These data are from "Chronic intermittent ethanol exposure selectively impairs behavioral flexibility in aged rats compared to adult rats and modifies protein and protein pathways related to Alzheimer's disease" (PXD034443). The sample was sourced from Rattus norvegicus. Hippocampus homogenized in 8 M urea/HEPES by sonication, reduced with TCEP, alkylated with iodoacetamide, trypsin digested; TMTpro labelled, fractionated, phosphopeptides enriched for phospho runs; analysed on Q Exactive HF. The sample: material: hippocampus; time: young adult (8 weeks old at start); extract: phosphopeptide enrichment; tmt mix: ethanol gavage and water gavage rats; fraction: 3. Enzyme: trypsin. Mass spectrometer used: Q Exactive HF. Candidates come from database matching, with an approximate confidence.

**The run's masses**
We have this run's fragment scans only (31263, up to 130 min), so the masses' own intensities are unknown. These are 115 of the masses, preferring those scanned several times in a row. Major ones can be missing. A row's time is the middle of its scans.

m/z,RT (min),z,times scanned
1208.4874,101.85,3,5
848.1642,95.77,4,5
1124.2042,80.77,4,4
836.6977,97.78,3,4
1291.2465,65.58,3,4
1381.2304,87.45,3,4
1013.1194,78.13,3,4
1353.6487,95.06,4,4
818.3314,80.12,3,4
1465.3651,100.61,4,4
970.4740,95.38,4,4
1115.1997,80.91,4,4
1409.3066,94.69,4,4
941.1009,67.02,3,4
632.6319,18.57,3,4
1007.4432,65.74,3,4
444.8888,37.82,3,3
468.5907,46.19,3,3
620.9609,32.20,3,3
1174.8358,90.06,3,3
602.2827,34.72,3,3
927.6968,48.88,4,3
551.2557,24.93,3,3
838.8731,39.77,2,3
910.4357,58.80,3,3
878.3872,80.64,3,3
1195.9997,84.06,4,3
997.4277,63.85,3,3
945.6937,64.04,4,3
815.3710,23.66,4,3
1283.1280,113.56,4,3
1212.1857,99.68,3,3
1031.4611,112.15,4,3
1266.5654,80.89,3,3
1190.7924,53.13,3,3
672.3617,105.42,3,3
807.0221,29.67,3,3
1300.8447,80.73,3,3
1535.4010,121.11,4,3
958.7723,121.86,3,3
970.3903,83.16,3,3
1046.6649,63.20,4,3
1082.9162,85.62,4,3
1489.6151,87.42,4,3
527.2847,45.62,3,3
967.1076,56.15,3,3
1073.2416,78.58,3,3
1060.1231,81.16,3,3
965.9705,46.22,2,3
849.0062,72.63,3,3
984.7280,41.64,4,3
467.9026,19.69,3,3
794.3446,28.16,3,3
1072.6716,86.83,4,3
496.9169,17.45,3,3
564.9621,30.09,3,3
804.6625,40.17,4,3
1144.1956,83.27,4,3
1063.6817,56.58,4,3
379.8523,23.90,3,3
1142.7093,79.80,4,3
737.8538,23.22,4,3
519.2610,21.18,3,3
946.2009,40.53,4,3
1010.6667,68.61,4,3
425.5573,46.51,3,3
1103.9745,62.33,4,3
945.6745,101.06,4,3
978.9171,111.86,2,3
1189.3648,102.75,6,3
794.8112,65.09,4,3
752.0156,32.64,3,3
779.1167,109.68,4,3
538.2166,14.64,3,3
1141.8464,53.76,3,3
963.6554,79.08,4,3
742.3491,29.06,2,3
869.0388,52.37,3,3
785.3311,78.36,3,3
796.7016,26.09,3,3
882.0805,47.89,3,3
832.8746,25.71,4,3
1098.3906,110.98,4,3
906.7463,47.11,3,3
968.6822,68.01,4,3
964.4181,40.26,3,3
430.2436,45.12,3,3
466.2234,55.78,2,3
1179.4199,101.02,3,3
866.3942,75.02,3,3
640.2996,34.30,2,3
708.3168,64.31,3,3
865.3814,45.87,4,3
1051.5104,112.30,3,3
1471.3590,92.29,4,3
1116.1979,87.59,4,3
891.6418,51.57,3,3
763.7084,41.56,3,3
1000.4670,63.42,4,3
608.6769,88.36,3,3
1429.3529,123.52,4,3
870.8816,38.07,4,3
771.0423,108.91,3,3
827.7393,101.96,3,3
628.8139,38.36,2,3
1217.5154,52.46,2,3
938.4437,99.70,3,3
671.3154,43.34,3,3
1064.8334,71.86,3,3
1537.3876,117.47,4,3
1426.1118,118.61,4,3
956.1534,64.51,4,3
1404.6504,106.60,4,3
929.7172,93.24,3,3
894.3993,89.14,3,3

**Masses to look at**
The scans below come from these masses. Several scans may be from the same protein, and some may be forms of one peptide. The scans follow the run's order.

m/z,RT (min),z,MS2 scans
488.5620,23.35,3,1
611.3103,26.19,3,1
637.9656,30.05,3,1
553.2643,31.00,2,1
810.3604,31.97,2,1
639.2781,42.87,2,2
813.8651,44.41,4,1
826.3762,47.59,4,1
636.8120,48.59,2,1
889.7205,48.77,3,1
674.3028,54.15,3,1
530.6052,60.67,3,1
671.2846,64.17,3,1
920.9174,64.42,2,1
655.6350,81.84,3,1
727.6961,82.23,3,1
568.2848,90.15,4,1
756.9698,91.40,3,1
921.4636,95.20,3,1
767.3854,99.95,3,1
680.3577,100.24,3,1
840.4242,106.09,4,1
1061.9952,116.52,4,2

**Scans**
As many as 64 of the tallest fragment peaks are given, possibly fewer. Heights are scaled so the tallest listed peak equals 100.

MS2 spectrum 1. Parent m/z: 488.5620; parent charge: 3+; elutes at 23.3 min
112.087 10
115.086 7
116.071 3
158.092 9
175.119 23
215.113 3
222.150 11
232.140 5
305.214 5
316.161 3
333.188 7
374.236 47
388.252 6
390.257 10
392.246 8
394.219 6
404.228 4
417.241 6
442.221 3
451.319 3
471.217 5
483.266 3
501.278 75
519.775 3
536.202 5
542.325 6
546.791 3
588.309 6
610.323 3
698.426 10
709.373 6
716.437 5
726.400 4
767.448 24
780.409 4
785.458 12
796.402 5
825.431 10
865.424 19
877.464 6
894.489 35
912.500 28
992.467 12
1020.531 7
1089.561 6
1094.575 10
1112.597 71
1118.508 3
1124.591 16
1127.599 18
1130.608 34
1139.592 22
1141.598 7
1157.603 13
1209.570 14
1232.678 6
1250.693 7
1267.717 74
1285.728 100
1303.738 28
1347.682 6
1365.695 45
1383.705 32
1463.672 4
Annotation: 175.119 (y1) | 232.140 (y2) | 333.188 (y3) | 404.228 (y4) | 501.278 (y5) | 992.467 (y9) | 796.402 (b4) | 158.092 (y1-NH3) | 215.113 (y2-NH3) | 316.161 (y3-NH3) | 483.266 (y5-H2O) | 726.400 (y7-H3PO4) | 894.489 (y9-H3PO4) | 542.325 (b3-H3PO4) | 698.426 (b4-H3PO4) | 865.424 (b5-H3PO4) | 1463.672 (prec) | 112.087 (imm(R-NH3)) | 305.214 (tag ion)
First choice: [TMTpro]-S[Phospho]PARS[Phospho]PATGR, confident

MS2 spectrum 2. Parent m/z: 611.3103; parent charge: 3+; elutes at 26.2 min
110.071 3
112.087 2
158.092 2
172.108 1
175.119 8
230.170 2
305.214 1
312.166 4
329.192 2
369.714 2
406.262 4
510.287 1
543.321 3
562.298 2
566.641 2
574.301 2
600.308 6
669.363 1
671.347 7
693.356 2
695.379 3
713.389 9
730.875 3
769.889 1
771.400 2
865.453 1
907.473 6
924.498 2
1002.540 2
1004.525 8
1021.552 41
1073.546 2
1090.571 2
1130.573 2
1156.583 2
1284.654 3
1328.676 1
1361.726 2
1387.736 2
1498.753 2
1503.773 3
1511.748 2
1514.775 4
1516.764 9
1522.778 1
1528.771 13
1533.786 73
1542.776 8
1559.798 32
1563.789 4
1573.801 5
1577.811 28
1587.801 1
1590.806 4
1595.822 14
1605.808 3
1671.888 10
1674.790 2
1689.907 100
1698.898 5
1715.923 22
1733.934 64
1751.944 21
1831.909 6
Annotation: 175.119 (y1) | 329.192 (y3) | 600.308 (y6) | 671.347 (y7) | 924.498 (y9) | 1021.552 (y10) | 406.262 (b1) | 543.321 (b2) | 158.092 (y1-NH3) | 312.166 (y3-NH3) | 907.473 (y9-NH3) | 1004.525 (y10-NH3) | 1090.571 (y11-H3PO4) | 1328.676 (y13-H3PO4) | 713.389 (b4-H3PO4) | 1831.909 (prec) | 110.071 (imm(H)) | 112.087 (imm(R-NH3)) | 305.214 (tag ion)
First choice: [TMTpro]-THTS[Phospho]PPRAPSSPGR, fairly confident; else [TMTpro]-THT[Phospho]SPPRAPSSPGR, doubtful
Localization is not certain.

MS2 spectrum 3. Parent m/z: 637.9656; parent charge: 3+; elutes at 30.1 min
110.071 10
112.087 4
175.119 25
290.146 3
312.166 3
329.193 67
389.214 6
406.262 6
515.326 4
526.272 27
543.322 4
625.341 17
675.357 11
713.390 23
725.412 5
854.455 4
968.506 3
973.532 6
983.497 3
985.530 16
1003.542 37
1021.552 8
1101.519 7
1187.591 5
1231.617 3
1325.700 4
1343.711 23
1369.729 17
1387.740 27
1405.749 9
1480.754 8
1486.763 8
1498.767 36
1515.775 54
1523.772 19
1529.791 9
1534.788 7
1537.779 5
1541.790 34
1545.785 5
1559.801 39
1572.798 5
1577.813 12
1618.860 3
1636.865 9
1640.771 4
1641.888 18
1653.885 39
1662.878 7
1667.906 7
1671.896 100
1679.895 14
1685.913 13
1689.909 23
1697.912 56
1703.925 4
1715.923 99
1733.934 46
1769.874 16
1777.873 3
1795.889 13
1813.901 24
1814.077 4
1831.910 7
Against scan 2, this peptide measures about 79.97 Da heavier. The peaks in common include that scan's b1, b2, y1 and y3. Moved by the same mass: scan 2's y10 to 1101.519.
Annotation: 175.119 (y1) | 329.193 (y3) | 1101.519 (y10) | 406.262 (b1) | 543.322 (b2) | 312.166 (y3-NH3) | 1003.542 (y10-H3PO4) | 713.390 (b4-H3PO4) | 515.326 (a2) | 110.071 (imm(H)) | 112.087 (imm(R-NH3))
First choice: [TMTpro]-THTS[Phospho]PPRAPSS[Phospho]PGR, tentative; else [TMTpro]-THT[Phospho]SPPRAPSS[Phospho]PGR, doubtful; else [TMTpro]-THTS[Phospho]PPRAPS[Phospho]SPGR, doubtful
Localization is not certain.

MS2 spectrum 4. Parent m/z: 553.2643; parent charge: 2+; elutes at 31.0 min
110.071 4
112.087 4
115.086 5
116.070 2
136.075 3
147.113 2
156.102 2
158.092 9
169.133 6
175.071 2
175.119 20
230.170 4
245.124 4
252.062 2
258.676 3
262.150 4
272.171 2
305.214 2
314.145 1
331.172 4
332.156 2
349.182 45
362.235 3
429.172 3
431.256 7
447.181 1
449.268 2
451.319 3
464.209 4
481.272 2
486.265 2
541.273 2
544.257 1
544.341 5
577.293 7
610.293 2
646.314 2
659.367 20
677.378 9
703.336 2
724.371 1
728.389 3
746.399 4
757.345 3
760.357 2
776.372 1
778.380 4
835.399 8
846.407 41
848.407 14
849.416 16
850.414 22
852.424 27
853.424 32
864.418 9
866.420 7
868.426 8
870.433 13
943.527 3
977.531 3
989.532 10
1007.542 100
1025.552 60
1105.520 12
Annotation: 175.119 (y1) | 262.150 (y2) | 349.182 (y3) | 464.209 (y4) | 577.293 (y5) | 362.235 (b1) | 757.345 (b4) | 158.092 (y1-NH3) | 245.124 (y2-NH3) | 331.172 (y3-H2O) | 332.156 (y3-NH3) | 447.181 (y4-NH3) | 646.314 (y6-H3PO4) | 431.256 (b2-H3PO4) | 544.341 (b3-H3PO4) | 659.367 (b4-H3PO4) | 746.399 (b5-H3PO4) | 544.257 (prec-H2O²⁺) | 1105.520 (prec) | 112.087 (imm(R-NH3)) | 305.214 (tag ion)
First choice: [TMTpro]-GS[Phospho]LDSSR, fairly confident

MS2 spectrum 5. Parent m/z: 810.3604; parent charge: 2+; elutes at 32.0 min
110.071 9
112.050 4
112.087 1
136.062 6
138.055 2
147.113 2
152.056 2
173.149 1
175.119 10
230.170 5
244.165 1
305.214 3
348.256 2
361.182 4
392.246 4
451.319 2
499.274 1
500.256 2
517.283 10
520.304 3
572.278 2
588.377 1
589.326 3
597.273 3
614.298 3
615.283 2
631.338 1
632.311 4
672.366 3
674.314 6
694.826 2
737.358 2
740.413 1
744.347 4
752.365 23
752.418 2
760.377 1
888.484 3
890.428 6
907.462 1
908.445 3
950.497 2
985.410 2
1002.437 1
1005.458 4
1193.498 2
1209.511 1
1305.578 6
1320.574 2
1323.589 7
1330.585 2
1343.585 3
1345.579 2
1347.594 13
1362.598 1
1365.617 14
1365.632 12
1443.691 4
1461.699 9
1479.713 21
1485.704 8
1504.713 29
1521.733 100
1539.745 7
Annotation: 175.119 (y1) | 361.182 (y3) | 517.283 (y4) | 632.311 (y5) | 392.246 (b1) | 520.304 (b2) | 499.274 (y4-H2O) | 500.256 (y4-NH3) | 614.298 (y5-H2O) | 615.283 (y5-NH3) | 1002.437 (y8-H3PO4) | 589.326 (b3-H3PO4) | 890.428 (b5-H3PO4) | 1005.458 (b6-H3PO4) | 674.314 (b9-H3PO4²⁺) | 112.087 (imm(R-NH3)) | 305.214 (tag ion)
First choice: [TMTpro]-SQS[Phospho]WDDRGER, confident

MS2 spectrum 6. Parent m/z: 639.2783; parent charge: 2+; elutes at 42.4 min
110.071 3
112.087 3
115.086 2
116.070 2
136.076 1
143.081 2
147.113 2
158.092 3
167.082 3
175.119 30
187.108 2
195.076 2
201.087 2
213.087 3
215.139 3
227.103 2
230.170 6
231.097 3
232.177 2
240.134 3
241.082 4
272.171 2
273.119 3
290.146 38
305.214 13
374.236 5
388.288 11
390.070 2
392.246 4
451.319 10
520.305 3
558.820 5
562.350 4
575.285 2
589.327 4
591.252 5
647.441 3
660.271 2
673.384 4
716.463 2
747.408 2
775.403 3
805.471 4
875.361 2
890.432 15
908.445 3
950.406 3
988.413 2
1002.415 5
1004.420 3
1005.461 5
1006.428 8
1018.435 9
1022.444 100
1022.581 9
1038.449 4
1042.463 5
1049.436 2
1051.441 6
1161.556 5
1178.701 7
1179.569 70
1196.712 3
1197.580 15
Relative to scan 5, the neutral mass is about 342.16 Da lighter. The peaks in common include that scan's b1, b2 and y1. Shifted by that mass: that scan's y5 to 290.146 (y2 here).
Annotation: 175.119 (y1) | 290.146 (y2) | 591.252 (y4) | 392.246 (b1) | 520.305 (b2) | 988.413 (b5) | 158.092 (y1-NH3) | 273.119 (y2-NH3) | 660.271 (y5-H3PO4) | 589.327 (b3-H3PO4) | 775.403 (b4-H3PO4) | 890.432 (b5-H3PO4) | 1005.461 (b6-H3PO4) | 112.087 (imm(R-NH3)) | 305.214 (tag ion)
First choice: [TMTpro]-SQS[Phospho]WDDR, confident

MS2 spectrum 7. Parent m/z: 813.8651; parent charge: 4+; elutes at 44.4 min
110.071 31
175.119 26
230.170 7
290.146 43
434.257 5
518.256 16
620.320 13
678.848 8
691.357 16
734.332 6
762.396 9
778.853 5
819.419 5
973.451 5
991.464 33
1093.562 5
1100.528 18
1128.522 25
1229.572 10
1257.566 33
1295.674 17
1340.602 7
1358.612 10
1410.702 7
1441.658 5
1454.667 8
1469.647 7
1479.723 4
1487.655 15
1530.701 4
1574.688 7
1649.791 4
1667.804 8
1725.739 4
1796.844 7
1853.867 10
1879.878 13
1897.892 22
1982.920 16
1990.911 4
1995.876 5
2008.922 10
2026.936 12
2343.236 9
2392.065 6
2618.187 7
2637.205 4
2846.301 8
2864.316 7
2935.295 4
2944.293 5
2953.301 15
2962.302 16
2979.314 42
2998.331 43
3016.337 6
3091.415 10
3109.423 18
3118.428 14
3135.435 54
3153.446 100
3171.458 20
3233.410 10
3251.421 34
Annotation: 175.119 (y1) | 290.146 (y2) | 518.256 (y4) | 734.332 (y6) | 1295.674 (y8) | 1410.702 (y9) | 1995.876 (y14) | 434.257 (b1) | 620.320 (b3) | 691.357 (b4) | 762.396 (b5) | 819.419 (b6) | 991.464 (b8) | 1128.522 (b9) | 1257.566 (b10) | 1358.612 (b11) | 1487.655 (b12) | 1574.688 (b13) | 1479.723 (y10-H3PO4) | 1667.804 (y12-H3PO4) | 1796.844 (y13-H3PO4) | 1897.892 (y14-H3PO4) | 2026.936 (y15-H3PO4) | 973.451 (b8-H2O) | 1340.602 (b11-H2O) | 1469.647 (b12-H2O) | 2637.205 (b20-H3PO4) | 1100.528 (a9) | 1229.572 (a10) | 110.071 (imm(H))
First choice: [TMTpro]-EGEAAGGDHETESTS[Phospho]DK[TMTpro]ETDIDDR, leaning; else [TMTpro]-EGEAAGGDHETEST[Phospho]SDK[TMTpro]ETDIDDR, doubtful; else [TMTpro]-EGEAAGGDHETES[Phospho]TSDK[TMTpro]ETDIDDR, doubtful
Localization is not certain.

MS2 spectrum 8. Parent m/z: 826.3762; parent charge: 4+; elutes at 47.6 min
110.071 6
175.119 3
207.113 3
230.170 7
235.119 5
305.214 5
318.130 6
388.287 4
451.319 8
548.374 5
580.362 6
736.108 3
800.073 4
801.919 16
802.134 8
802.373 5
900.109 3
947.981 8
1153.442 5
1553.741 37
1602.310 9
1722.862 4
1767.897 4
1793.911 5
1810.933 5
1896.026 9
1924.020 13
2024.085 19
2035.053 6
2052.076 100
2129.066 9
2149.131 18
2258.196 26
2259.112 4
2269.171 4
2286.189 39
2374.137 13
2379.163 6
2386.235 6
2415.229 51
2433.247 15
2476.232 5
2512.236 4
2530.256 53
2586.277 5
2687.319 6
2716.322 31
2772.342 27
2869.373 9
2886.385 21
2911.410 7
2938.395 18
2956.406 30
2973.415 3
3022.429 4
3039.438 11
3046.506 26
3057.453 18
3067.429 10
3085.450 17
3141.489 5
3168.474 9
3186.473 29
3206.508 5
Annotation: nothing assigned
First choice: no peptide assigned

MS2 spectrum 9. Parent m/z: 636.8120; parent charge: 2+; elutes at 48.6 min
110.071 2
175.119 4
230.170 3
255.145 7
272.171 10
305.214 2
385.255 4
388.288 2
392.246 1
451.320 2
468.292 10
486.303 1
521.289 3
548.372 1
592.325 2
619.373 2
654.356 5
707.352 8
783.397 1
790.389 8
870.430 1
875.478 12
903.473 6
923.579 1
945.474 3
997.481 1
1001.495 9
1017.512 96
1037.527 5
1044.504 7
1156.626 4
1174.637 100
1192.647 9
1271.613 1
Annotation: 175.119 (y1) | 272.171 (y2) | 385.255 (y3) | 392.246 (b1) | 521.289 (b2) | 592.325 (b3) | 707.352 (b4) | 255.145 (y2-NH3) | 468.292 (y4-H3PO4) | 654.356 (y6-H3PO4) | 783.397 (y7-H3PO4) | 790.389 (b5-H3PO4) | 903.473 (b6-H3PO4) | 305.214 (tag ion)
First choice: [TMTpro]-SEADT[Phospho]LPR, confident

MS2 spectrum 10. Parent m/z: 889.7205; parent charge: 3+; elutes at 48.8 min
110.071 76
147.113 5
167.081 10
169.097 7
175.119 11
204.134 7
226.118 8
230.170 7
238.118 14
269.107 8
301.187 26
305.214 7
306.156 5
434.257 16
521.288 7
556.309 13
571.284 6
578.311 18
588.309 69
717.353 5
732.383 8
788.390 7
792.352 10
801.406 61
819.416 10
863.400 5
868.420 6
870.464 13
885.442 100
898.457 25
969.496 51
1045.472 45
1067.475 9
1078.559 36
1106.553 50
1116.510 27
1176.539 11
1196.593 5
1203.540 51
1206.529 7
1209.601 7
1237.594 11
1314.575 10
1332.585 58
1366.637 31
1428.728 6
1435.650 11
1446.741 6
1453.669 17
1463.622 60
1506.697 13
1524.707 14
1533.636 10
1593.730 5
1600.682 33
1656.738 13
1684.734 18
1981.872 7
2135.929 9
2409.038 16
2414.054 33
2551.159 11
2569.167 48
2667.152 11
Annotation: 175.119 (y1) | 588.309 (y6) | 717.353 (y7) | 788.390 (y8) | 885.442 (y9) | 1045.472 (y10) | 1116.510 (y11) | 1203.540 (y12) | 1332.585 (y13) | 1463.622 (y14) | 1600.682 (y15) | 434.257 (b1) | 521.288 (b2) | 578.311 (b3) | 732.383 (b5) | 1067.475 (b8) | 571.284 (y6-NH3) | 868.420 (y9-NH3) | 1314.575 (y13-H2O) | 2135.929 (y22-H3PO4) | 801.406 (b6-H3PO4) | 898.457 (b7-H3PO4) | 969.496 (b8-H3PO4) | 1106.553 (b9-H3PO4) | 1237.594 (b10-H3PO4) | 1366.637 (b11-H3PO4) | 1453.669 (b12-H3PO4) | 1533.636 (b12-H2O) | 1524.707 (b13-H3PO4) | 1684.734 (b14-H3PO4) | 1981.872 (b17-H3PO4) | 2667.152 (prec) | 169.097 (int PA) | 269.107 (int HM) | 306.156 (int PAH) | 110.071 (imm(H)) | 305.214 (tag ion)
First choice: [TMTpro]-ESGPGS[Phospho]PAHMESAC[Carbamidomethyl]PAEPASASR, confident

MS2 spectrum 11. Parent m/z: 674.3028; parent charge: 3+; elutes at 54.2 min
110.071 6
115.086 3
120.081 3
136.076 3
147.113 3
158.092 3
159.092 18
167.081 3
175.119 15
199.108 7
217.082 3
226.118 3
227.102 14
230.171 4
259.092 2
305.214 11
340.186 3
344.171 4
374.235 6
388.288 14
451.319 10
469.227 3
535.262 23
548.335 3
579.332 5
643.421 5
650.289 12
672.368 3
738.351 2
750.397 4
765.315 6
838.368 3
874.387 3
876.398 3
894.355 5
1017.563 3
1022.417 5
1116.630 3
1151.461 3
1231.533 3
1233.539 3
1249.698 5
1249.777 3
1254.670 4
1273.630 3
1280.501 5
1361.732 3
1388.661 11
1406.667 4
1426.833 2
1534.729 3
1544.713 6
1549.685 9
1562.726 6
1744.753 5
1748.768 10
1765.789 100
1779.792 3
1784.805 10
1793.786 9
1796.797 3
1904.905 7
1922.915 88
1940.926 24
Annotation: 175.119 (y1) | 535.262 (y4) | 650.289 (y5) | 765.315 (y6) | 894.355 (y7) | 1022.417 (y8) | 1151.461 (y9) | 1280.501 (y10) | 1549.685 (y12) | 158.092 (y1-NH3) | 344.171 (y2-NH3) | 643.421 (b3-H3PO4) | 1273.630 (b8-H3PO4) | 1388.661 (b9-H3PO4) | 738.351 (b10-H3PO4²⁺) | 1562.726 (b11-H3PO4) | 159.092 (imm(W)) | 305.214 (tag ion)
First choice: [TMTpro]-S[Phospho]LREEQEDDSSWR, confident

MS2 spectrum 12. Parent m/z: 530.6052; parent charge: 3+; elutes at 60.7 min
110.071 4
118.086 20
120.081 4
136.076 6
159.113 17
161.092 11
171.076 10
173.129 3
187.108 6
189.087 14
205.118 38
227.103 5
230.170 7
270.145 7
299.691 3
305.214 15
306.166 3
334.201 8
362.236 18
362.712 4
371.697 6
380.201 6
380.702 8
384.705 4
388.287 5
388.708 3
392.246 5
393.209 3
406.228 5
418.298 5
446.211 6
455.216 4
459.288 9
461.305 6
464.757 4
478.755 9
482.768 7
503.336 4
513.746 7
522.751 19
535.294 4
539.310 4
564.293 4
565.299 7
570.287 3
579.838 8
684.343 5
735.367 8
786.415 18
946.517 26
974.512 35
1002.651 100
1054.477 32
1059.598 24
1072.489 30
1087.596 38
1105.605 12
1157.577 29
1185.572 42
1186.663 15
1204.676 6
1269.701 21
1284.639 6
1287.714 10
Annotation: 118.086 (y1) | 205.118 (y2) | 306.166 (y3) | 299.691 (b2²⁺) | 455.216 (b5²⁺) | 1072.489 (b6) | 1185.572 (b7) | 1284.639 (b8) | 187.108 (y2-H2O) | 334.201 (b3-H3PO4²⁺) | 362.712 (b4-H3PO4²⁺) | 406.228 (b5-H3PO4²⁺) | 446.211 (b5-H2O²⁺) | 974.512 (b6-H3PO4) | 1054.477 (b6-H2O) | 1087.596 (b7-H3PO4) | 1186.663 (b8-H3PO4) | 1287.714 (b9-H3PO4) | 684.343 (b9-H2O²⁺) | 1157.577 (a7) | 110.071 (imm(H)) | 136.076 (imm(Y)) | 305.214 (tag ion)
First choice: [TMTpro]-RHS[Phospho]GSYLVTSV, confident

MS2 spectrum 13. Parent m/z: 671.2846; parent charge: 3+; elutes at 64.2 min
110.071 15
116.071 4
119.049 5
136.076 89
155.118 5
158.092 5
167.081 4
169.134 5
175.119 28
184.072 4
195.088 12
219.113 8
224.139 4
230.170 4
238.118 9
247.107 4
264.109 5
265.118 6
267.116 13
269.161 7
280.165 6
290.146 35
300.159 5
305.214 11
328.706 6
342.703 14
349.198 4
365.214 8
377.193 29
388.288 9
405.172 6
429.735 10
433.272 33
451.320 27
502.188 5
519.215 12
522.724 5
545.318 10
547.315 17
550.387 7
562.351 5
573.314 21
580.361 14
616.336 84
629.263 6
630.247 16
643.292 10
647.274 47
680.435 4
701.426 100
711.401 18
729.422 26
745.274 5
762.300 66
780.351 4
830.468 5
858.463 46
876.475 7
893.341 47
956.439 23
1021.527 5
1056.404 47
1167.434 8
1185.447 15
Annotation: 175.119 (y1) | 290.146 (y2) | 405.172 (y3) | 519.215 (y4) | 647.274 (y5) | 762.300 (y6) | 893.341 (y7) | 1056.404 (y8) | 1185.447 (y9) | 433.272 (b1) | 547.315 (b2) | 956.439 (b5) | 158.092 (y1-NH3) | 502.188 (y4-NH3) | 629.263 (y5-H2O) | 630.247 (y5-NH3) | 745.274 (y6-NH3) | 1167.434 (y9-H2O) | 616.336 (b3-H3PO4) | 729.422 (b4-H3PO4) | 858.463 (b5-H3PO4) | 1021.527 (b6-H3PO4) | 136.076 (imm(Y)) | 305.214 (tag ion)
First choice: [TMTpro]-QNS[Phospho]LEYMDQNDDR, confident

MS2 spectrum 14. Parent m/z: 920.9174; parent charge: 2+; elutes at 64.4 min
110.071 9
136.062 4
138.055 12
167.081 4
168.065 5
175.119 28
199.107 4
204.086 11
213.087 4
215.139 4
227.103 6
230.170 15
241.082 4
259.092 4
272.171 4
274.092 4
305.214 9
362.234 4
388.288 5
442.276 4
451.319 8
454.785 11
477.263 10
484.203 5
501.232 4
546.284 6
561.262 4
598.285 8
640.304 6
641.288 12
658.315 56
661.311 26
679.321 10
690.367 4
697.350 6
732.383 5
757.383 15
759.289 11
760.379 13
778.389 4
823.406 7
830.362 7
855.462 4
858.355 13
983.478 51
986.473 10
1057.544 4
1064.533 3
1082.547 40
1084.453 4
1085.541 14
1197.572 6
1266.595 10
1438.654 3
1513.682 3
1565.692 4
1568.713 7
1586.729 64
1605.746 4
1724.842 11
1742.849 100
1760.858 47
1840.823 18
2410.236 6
Annotation: 175.119 (y1) | 561.262 (y5) | 658.315 (y6) | 757.383 (y7) | 983.478 (y9) | 1082.547 (y10) | 1197.572 (y11) | 362.234 (b1) | 477.263 (b2) | 759.289 (b4) | 858.355 (b5) | 1084.453 (b7) | 640.304 (y6-H2O) | 641.288 (y6-NH3) | 1064.533 (y10-H2O) | 1266.595 (y12-H3PO4) | 546.284 (b3-H3PO4) | 661.311 (b4-H3PO4) | 760.379 (b5-H3PO4) | 986.473 (b7-H3PO4) | 1085.541 (b8-H3PO4) | 830.362 (a5) | 1840.823 (prec) | 199.107 (int PE-CO) | 227.103 (int PE) | 484.203 (int PPSSD) | 305.214 (tag ion)
First choice: [TMTpro]-GDS[Phospho]DVPEVPPSSDR, confident

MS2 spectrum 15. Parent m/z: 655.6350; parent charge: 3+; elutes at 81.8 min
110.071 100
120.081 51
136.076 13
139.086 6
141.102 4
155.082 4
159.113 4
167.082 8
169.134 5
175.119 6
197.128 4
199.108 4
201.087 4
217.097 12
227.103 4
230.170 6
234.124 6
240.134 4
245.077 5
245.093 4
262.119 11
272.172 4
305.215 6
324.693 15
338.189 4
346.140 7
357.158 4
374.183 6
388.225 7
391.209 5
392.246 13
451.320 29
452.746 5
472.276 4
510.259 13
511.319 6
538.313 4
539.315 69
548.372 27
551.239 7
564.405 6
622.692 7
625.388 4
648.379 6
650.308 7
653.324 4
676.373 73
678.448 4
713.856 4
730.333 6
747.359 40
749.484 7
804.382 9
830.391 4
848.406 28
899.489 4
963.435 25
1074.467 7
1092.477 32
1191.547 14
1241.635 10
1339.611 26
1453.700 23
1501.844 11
Annotation: 175.119 (y1) | 392.246 (b1) | 539.315 (b2) | 676.373 (b3) | 388.225 (b4²⁺) | 452.746 (b5²⁺) | 510.259 (b6²⁺) | 391.209 (y3-H3PO4) | 551.239 (y4-H3PO4) | 650.308 (y5-H3PO4) | 747.359 (y6-H3PO4) | 374.183 (y6-H3PO4²⁺) | 848.406 (y7-H3PO4) | 963.435 (y8-H3PO4) | 1092.477 (y9-H3PO4) | 1191.547 (y10-H3PO4) | 511.319 (a2) | 648.379 (a3) | 169.134 (int PV-CO) | 197.128 (int PV) | 199.108 (int TP) | 245.077 (int ED) | 357.158 (int PVC[Carbamidomethyl]) | 110.071 (imm(H)) | 120.081 (imm(F)) | 305.215 (tag ion)
First choice: [TMTpro]-SFHVEDTPVC[Carbamidomethyl]FS[Phospho]R, confident

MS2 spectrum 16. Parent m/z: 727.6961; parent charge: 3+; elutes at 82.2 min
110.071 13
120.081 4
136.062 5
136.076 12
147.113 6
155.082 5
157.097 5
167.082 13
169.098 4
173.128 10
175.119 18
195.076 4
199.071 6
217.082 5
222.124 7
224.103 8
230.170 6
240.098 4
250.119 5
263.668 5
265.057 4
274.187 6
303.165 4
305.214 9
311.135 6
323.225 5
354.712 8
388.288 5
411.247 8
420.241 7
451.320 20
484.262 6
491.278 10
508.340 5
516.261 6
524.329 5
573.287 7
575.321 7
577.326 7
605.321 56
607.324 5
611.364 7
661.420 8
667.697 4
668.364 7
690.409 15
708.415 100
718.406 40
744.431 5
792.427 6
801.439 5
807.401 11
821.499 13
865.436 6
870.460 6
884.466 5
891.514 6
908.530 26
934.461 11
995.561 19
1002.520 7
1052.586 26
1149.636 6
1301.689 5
Annotation: 175.119 (y1) | 274.187 (y2) | 411.247 (y3) | 524.329 (y4) | 611.364 (y5) | 708.415 (y6) | 354.712 (y6²⁺) | 821.499 (y7) | 908.530 (y8) | 995.561 (y9) | 1052.586 (y10) | 1149.636 (y11) | 575.321 (y11²⁺) | 420.241 (b1) | 491.278 (b2) | 605.321 (b3) | 718.406 (b4) | 865.436 (b5) | 690.409 (y6-H2O) | 801.439 (b5-CH4SO) | 934.461 (b6-H3PO4) | 577.326 (a3) | 155.082 (int PG) | 265.057 (int S[Phospho]P) | 110.071 (imm(H)) | 305.214 (tag ion)
First choice: [TMTpro]-DANIM[Oxidation]S[Phospho]PGSSLPSLHVR, confident

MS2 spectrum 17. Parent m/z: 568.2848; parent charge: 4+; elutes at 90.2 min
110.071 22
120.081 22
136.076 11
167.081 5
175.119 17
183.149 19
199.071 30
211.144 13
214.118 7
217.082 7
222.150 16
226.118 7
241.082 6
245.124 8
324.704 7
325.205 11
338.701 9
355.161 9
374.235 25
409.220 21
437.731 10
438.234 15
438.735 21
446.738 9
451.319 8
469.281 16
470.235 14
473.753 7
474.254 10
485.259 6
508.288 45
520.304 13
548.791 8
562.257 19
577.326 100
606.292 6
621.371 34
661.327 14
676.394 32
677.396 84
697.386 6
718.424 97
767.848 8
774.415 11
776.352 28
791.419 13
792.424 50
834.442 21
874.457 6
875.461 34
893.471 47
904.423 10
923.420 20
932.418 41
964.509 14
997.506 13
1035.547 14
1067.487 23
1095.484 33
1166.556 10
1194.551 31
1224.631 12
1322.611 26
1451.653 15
Annotation: 175.119 (y1) | 409.220 (y3) | 508.288 (y4) | 621.371 (y5) | 718.424 (y6) | 932.418 (b5) | 1095.484 (b6) | 1194.551 (b7) | 1322.611 (b8) | 1451.653 (b9) | 245.124 (y2-NH3) | 697.386 (b4-H3PO4) | 834.442 (b5-H3PO4) | 997.506 (b6-H3PO4) | 548.791 (b7-H3PO4²⁺) | 1224.631 (b8-H3PO4) | 767.848 (b10-H2O²⁺) | 904.423 (a5) | 1067.487 (a6) | 1166.556 (a7) | 110.071 (imm(H)) | 120.081 (imm(F)) | 136.076 (imm(Y))
First choice: [TMTpro]-S[Phospho]PPEHYVQETPLVFSR, confident

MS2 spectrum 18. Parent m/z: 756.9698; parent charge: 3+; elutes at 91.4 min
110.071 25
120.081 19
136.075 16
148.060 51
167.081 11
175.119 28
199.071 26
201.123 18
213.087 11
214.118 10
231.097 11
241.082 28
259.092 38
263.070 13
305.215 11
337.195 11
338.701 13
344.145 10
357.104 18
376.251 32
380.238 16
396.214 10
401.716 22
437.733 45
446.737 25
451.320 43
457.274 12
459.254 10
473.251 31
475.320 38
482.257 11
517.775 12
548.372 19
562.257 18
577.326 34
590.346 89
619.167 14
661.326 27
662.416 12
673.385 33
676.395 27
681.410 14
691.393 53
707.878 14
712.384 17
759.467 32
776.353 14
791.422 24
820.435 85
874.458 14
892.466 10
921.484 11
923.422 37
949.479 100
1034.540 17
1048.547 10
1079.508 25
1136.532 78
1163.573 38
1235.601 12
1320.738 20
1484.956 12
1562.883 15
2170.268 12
Annotation: 148.060 (y1) | 376.251 (b1) | 475.320 (b2) | 590.346 (b3) | 691.393 (b4) | 820.435 (b5) | 949.479 (b6) | 1048.547 (b7) | 1163.573 (b8) | 259.092 (y2-H2O) | 673.385 (b4-H2O) | 921.484 (a6) | 344.145 (int EVD) | 305.215 (tag ion)
First choice: [TMTpro]-AVDTEEVDIDM[Oxidation]DS[Phospho]GDEE, confident
Probable co-eluting peptide: [TMTpro]-GTGGVDTAAVGGVFDVSNADR, 3+, precursor 757.05. Ions: 175.119 (y1) | 562.257 (y5) | 577.326 (b4) | 661.326 (y6) | 676.395 (b5) | 776.353 (y7) | 791.422 (b6) | 892.466 (b7) | 923.422 (y8) | 1034.540 (b9) | 1079.508 (y10) | 1136.532 (y11) | 1235.601 (y12)

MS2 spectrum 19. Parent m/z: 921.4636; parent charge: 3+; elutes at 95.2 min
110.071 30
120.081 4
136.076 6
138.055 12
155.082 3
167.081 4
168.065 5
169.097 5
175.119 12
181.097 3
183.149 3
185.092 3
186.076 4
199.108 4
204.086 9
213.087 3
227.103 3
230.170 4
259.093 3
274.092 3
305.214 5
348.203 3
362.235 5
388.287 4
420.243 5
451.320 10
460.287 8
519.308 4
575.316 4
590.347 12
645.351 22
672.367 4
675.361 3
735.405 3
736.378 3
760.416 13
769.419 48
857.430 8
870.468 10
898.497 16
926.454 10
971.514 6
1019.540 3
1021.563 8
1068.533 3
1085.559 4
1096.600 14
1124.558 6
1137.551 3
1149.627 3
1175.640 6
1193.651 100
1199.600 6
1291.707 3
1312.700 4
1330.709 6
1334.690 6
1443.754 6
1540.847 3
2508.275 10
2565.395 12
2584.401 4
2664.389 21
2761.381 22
Annotation: 175.119 (y1) | 898.497 (y8) | 1096.600 (y10) | 1193.651 (y11) | 1330.709 (y12) | 1540.847 (y14) | 362.235 (b1) | 645.351 (b4) | 857.430 (b6) | 1175.640 (y11-H2O) | 1312.700 (y12-H2O) | 926.454 (b7-H3PO4) | 1124.558 (b9-H3PO4) | 1334.690 (b11-H3PO4) | 736.378 (b12-H3PO4²⁺) | 155.082 (int PG) | 181.097 (int PT-H2O) | 185.092 (int PD-CO) | 199.108 (int PT) | 213.087 (int PD) | 227.103 (int EP) | 348.203 (int PLH) | 110.071 (imm(H)) | 305.214 (tag ion)
First choice: [TMTpro]-GPGEPDS[Phospho]PTPLHPPTPPILSTDR, leaning; else [TMTpro]-GPGEPDSPT[Phospho]PLHPPTPPILSTDR, doubtful
Localization is not certain.

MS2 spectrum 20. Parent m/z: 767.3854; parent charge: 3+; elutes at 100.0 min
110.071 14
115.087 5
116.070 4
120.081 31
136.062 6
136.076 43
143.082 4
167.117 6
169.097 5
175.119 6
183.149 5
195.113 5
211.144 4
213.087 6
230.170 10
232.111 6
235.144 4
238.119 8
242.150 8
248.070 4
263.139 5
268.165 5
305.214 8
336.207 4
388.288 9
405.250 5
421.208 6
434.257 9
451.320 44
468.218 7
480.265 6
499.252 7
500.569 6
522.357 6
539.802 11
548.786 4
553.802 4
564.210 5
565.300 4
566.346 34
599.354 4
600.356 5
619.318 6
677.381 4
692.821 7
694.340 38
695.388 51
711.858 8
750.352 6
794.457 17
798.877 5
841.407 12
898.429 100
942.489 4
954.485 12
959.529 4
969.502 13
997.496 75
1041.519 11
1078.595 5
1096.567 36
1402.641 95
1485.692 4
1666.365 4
Annotation: 451.320 (y1) | 566.346 (y2) | 695.388 (y3) | 794.457 (y4) | 954.485 (y5) | 1041.519 (y6) | 434.257 (b1) | 565.300 (b2) | 694.340 (b3) | 841.407 (b4) | 898.429 (b5) | 997.496 (b6) | 1096.567 (b7) | 677.381 (y3-H2O) | 969.502 (a6) | 235.144 (int VY-CO) | 248.070 (int SC[Carbamidomethyl]) | 263.139 (int VY) | 120.081 (imm(F)) | 136.076 (imm(Y)) | 305.214 (tag ion)
First choice: [TMTpro]-EMEFGVVYSC[Carbamidomethyl]VEDK[TMTpro], confident

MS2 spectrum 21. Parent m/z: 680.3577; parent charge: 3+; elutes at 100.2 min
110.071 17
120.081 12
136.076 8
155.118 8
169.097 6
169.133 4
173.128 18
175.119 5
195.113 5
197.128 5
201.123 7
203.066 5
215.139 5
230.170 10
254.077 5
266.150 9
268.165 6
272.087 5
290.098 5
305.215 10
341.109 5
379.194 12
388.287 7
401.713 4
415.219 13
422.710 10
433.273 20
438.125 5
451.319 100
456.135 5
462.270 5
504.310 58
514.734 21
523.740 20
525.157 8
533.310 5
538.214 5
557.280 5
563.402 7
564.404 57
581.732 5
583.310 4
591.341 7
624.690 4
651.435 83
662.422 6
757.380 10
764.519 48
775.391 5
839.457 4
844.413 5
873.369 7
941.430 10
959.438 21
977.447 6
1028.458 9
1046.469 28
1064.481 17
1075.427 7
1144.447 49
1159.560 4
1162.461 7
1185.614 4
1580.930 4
Annotation: 451.319 (y1) | 564.404 (y2) | 651.435 (y3) | 764.519 (y4) | 433.273 (b1) | 504.310 (b2) | 591.341 (b3) | 873.369 (b5) | 1075.427 (b7) | 1162.461 (b8) | 775.391 (b5-H3PO4) | 977.447 (b7-H3PO4) | 1064.481 (b8-H3PO4) | 1144.447 (b8-H2O) | 173.128 (int SI-CO) | 201.123 (int SI) | 203.066 (int DS) | 272.087 (int SDS-H2O) | 290.098 (int SDS) | 305.215 (tag ion)
First choice: [TMTpro]-QASS[Phospho]DSDSILSLK[TMTpro], fairly confident

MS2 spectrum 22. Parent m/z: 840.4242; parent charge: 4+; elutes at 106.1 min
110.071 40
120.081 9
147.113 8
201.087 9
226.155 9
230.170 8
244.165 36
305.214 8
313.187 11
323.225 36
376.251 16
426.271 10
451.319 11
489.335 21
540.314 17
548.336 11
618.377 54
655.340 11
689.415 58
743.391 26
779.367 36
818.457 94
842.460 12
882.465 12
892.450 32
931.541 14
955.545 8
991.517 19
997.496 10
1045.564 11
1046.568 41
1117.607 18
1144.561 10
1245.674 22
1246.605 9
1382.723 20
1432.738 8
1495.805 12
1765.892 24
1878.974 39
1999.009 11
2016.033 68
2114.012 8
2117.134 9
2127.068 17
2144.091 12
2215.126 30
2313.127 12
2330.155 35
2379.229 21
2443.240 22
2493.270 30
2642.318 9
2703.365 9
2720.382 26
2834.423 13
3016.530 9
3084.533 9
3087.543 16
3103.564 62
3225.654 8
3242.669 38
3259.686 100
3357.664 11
Annotation: 451.319 (y1) | 2114.012 (y15) | 376.251 (b1) | 489.335 (b2) | 618.377 (b3) | 689.415 (b4) | 818.457 (b5) | 931.541 (b6) | 1046.568 (b7) | 1117.607 (b8) | 1245.674 (b9) | 1382.723 (b10) | 1495.805 (b11) | 1765.892 (y13-H3PO4) | 1878.974 (y14-H3PO4) | 2016.033 (y15-H3PO4) | 2144.091 (y16-H3PO4) | 2215.126 (y17-H3PO4) | 2330.155 (y18-H3PO4) | 2443.240 (y19-H3PO4) | 201.087 (int EA) | 110.071 (imm(H)) | 120.081 (imm(F)) | 305.214 (tag ion)
First choice: [TMTpro]-ALEAELDAQHLSETFDNIDNLS[Phospho]PK[TMTpro], fairly confident

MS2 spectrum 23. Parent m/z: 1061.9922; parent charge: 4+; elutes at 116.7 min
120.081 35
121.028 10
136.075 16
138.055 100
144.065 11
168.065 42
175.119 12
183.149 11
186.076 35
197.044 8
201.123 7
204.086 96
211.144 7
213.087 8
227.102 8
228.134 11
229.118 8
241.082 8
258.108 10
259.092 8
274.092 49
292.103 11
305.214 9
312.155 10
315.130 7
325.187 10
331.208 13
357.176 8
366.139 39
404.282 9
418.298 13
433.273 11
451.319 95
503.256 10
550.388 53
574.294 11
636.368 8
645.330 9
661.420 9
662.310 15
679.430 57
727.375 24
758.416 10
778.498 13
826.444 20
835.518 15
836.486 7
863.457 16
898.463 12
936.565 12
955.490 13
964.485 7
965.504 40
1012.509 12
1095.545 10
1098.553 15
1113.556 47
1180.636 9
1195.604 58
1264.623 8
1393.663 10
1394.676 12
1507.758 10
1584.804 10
Annotation: 175.119 (y1) | 331.208 (y3) | 503.256 (y5) | 574.294 (y6) | 645.330 (y7) | 758.416 (y8) | 1098.553 (y11) | 1195.604 (y12) | 404.282 (b1) | 727.375 (b3) | 826.444 (b4) | 955.490 (b5) | 1012.509 (b6) | 1113.556 (b7) | 1584.804 (b11) | 1264.623 (y13-H3PO4) | 1393.663 (y14-H3PO4) | 1095.545 (b7-H2O) | 315.130 (int AAGD) | 325.187 (int PIN) | 357.176 (int NEL) | 120.081 (imm(F)) | 136.075 (imm(Y)) | 305.214 (tag ion) | 1394.676 (y14-H3PO4 13C)
First choice: [TMTpro]-VYC[Carbamidomethyl]VEGTPINFSTATS[Phospho]LSDLTIES[Phospho]PPNELAAGDGVR, doubtful; else [TMTpro]-VYC[Carbamidomethyl]VEGTPINFSTATSLS[Phospho]DLTIES[Phospho]PPNELAAGDGVR, doubtful; else [TMTpro]-VYC[Carbamidomethyl]VEGTPINFS[Phospho]TATSLSDLTIES[Phospho]PPNELAAGDGVR, doubtful; else [TMTpro]-VYC[Carbamidomethyl]VEGTPINFST[Phospho]ATSLSDLTIES[Phospho]PPNELAAGDGVR, doubtful
Localization is not certain.

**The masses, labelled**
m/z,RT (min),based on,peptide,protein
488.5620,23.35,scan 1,[TMTpro]-S[Phospho]PARS[Phospho]PATGR,Hepacam
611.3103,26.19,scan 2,[TMTpro]-THTS[Phospho]PPRAPSSPGR (site uncertain),Hepacam
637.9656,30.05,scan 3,[TMTpro]-THTS[Phospho]PPRAPSS[Phospho]PGR (site uncertain),Hepacam
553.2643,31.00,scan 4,[TMTpro]-GS[Phospho]LDSSR,Apc
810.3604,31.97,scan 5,[TMTpro]-SQS[Phospho]WDDRGER,Gigyf1
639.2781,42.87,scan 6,[TMTpro]-SQS[Phospho]WDDR,Gigyf1
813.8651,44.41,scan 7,[TMTpro]-EGEAAGGDHETESTS[Phospho]DK[TMTpro]ETDIDDR (site uncertain),Cds1
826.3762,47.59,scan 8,not assigned,-
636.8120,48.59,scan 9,[TMTpro]-SEADT[Phospho]LPR,Hepacam
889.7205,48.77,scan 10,[TMTpro]-ESGPGS[Phospho]PAHMESAC[Carbamidomethyl]PAEPASASR,Kmt2a
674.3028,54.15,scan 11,[TMTpro]-S[Phospho]LREEQEDDSSWR,Gigyf1
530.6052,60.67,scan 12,[TMTpro]-RHS[Phospho]GSYLVTSV,Apc
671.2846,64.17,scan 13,[TMTpro]-QNS[Phospho]LEYMDQNDDR,Hepacam
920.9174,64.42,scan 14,[TMTpro]-GDS[Phospho]DVPEVPPSSDR,Cds1
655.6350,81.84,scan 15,[TMTpro]-SFHVEDTPVC[Carbamidomethyl]FS[Phospho]R,Apc
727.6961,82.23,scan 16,[TMTpro]-DANIM[Oxidation]S[Phospho]PGSSLPSLHVR,Apc
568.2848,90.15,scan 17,[TMTpro]-S[Phospho]PPEHYVQETPLVFSR,Apc
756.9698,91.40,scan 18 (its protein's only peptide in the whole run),[TMTpro]-AVDTEEVDIDM[Oxidation]DS[Phospho]GDEE,"RCG46680, isoform CRA_b (A6IY09) (rests on one peptide)"
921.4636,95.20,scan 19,[TMTpro]-GPGEPDS[Phospho]PTPLHPPTPPILSTDR (site uncertain),Kmt2a
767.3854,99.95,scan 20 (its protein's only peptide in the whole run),[TMTpro]-EMEFGVVYSC[Carbamidomethyl]VEDK[TMTpro],Impa1 (rests on one peptide)
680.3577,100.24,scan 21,[TMTpro]-QASS[Phospho]DSDSILSLK[TMTpro],Apc
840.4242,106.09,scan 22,[TMTpro]-ALEAELDAQHLSETFDNIDNLS[Phospho]PK[TMTpro],Apc
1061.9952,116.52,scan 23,[TMTpro]-VYC[Carbamidomethyl]VEGTPINFSTATS[Phospho]LSDLTIES[Phospho]PPNELAAGDGVR (only a guess),"Apc, if the peptide is right"

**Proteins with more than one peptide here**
- Scans 1, 2, 3, 9 and 13: 4 peptides of Hepatic and glial cell adhesion molecule (Hepacam, A0A8I6B3X3). These scans cover residues 278-290, 293-300 and 366-389 of its 418 residues.
- Scans 4, 12, 15, 16, 17, 21 and 22: 7 peptides of Adenomatous polyposis coli protein (Apc, P70478). These scans cover residues 737-753, 757-780, 837-843, 1368-1383, 2010-2022, 2127-2139 and 2832-2842 of its 2842 residues. Scan 23 may belong here too.
- Scans 5, 6 and 11: 3 peptides of GRB10 interacting GYF protein 1 (Gigyf1, A0ABK0LD97). These scans cover residues 155-164 and 246-258 of its 1088 residues.
- Scans 7 and 14: 2 peptides of Phosphatidate cytidylyltransferase 1 (Cds1, O35052). These scans cover residues 23-46 and 54-67 of its 461 residues.
- Scans 10 and 19: 2 peptides of Histone-lysine N-methyltransferase (Kmt2a, F1M0L3). These scans cover residues 1852-1874 and 2557-2579 of its 3986 residues.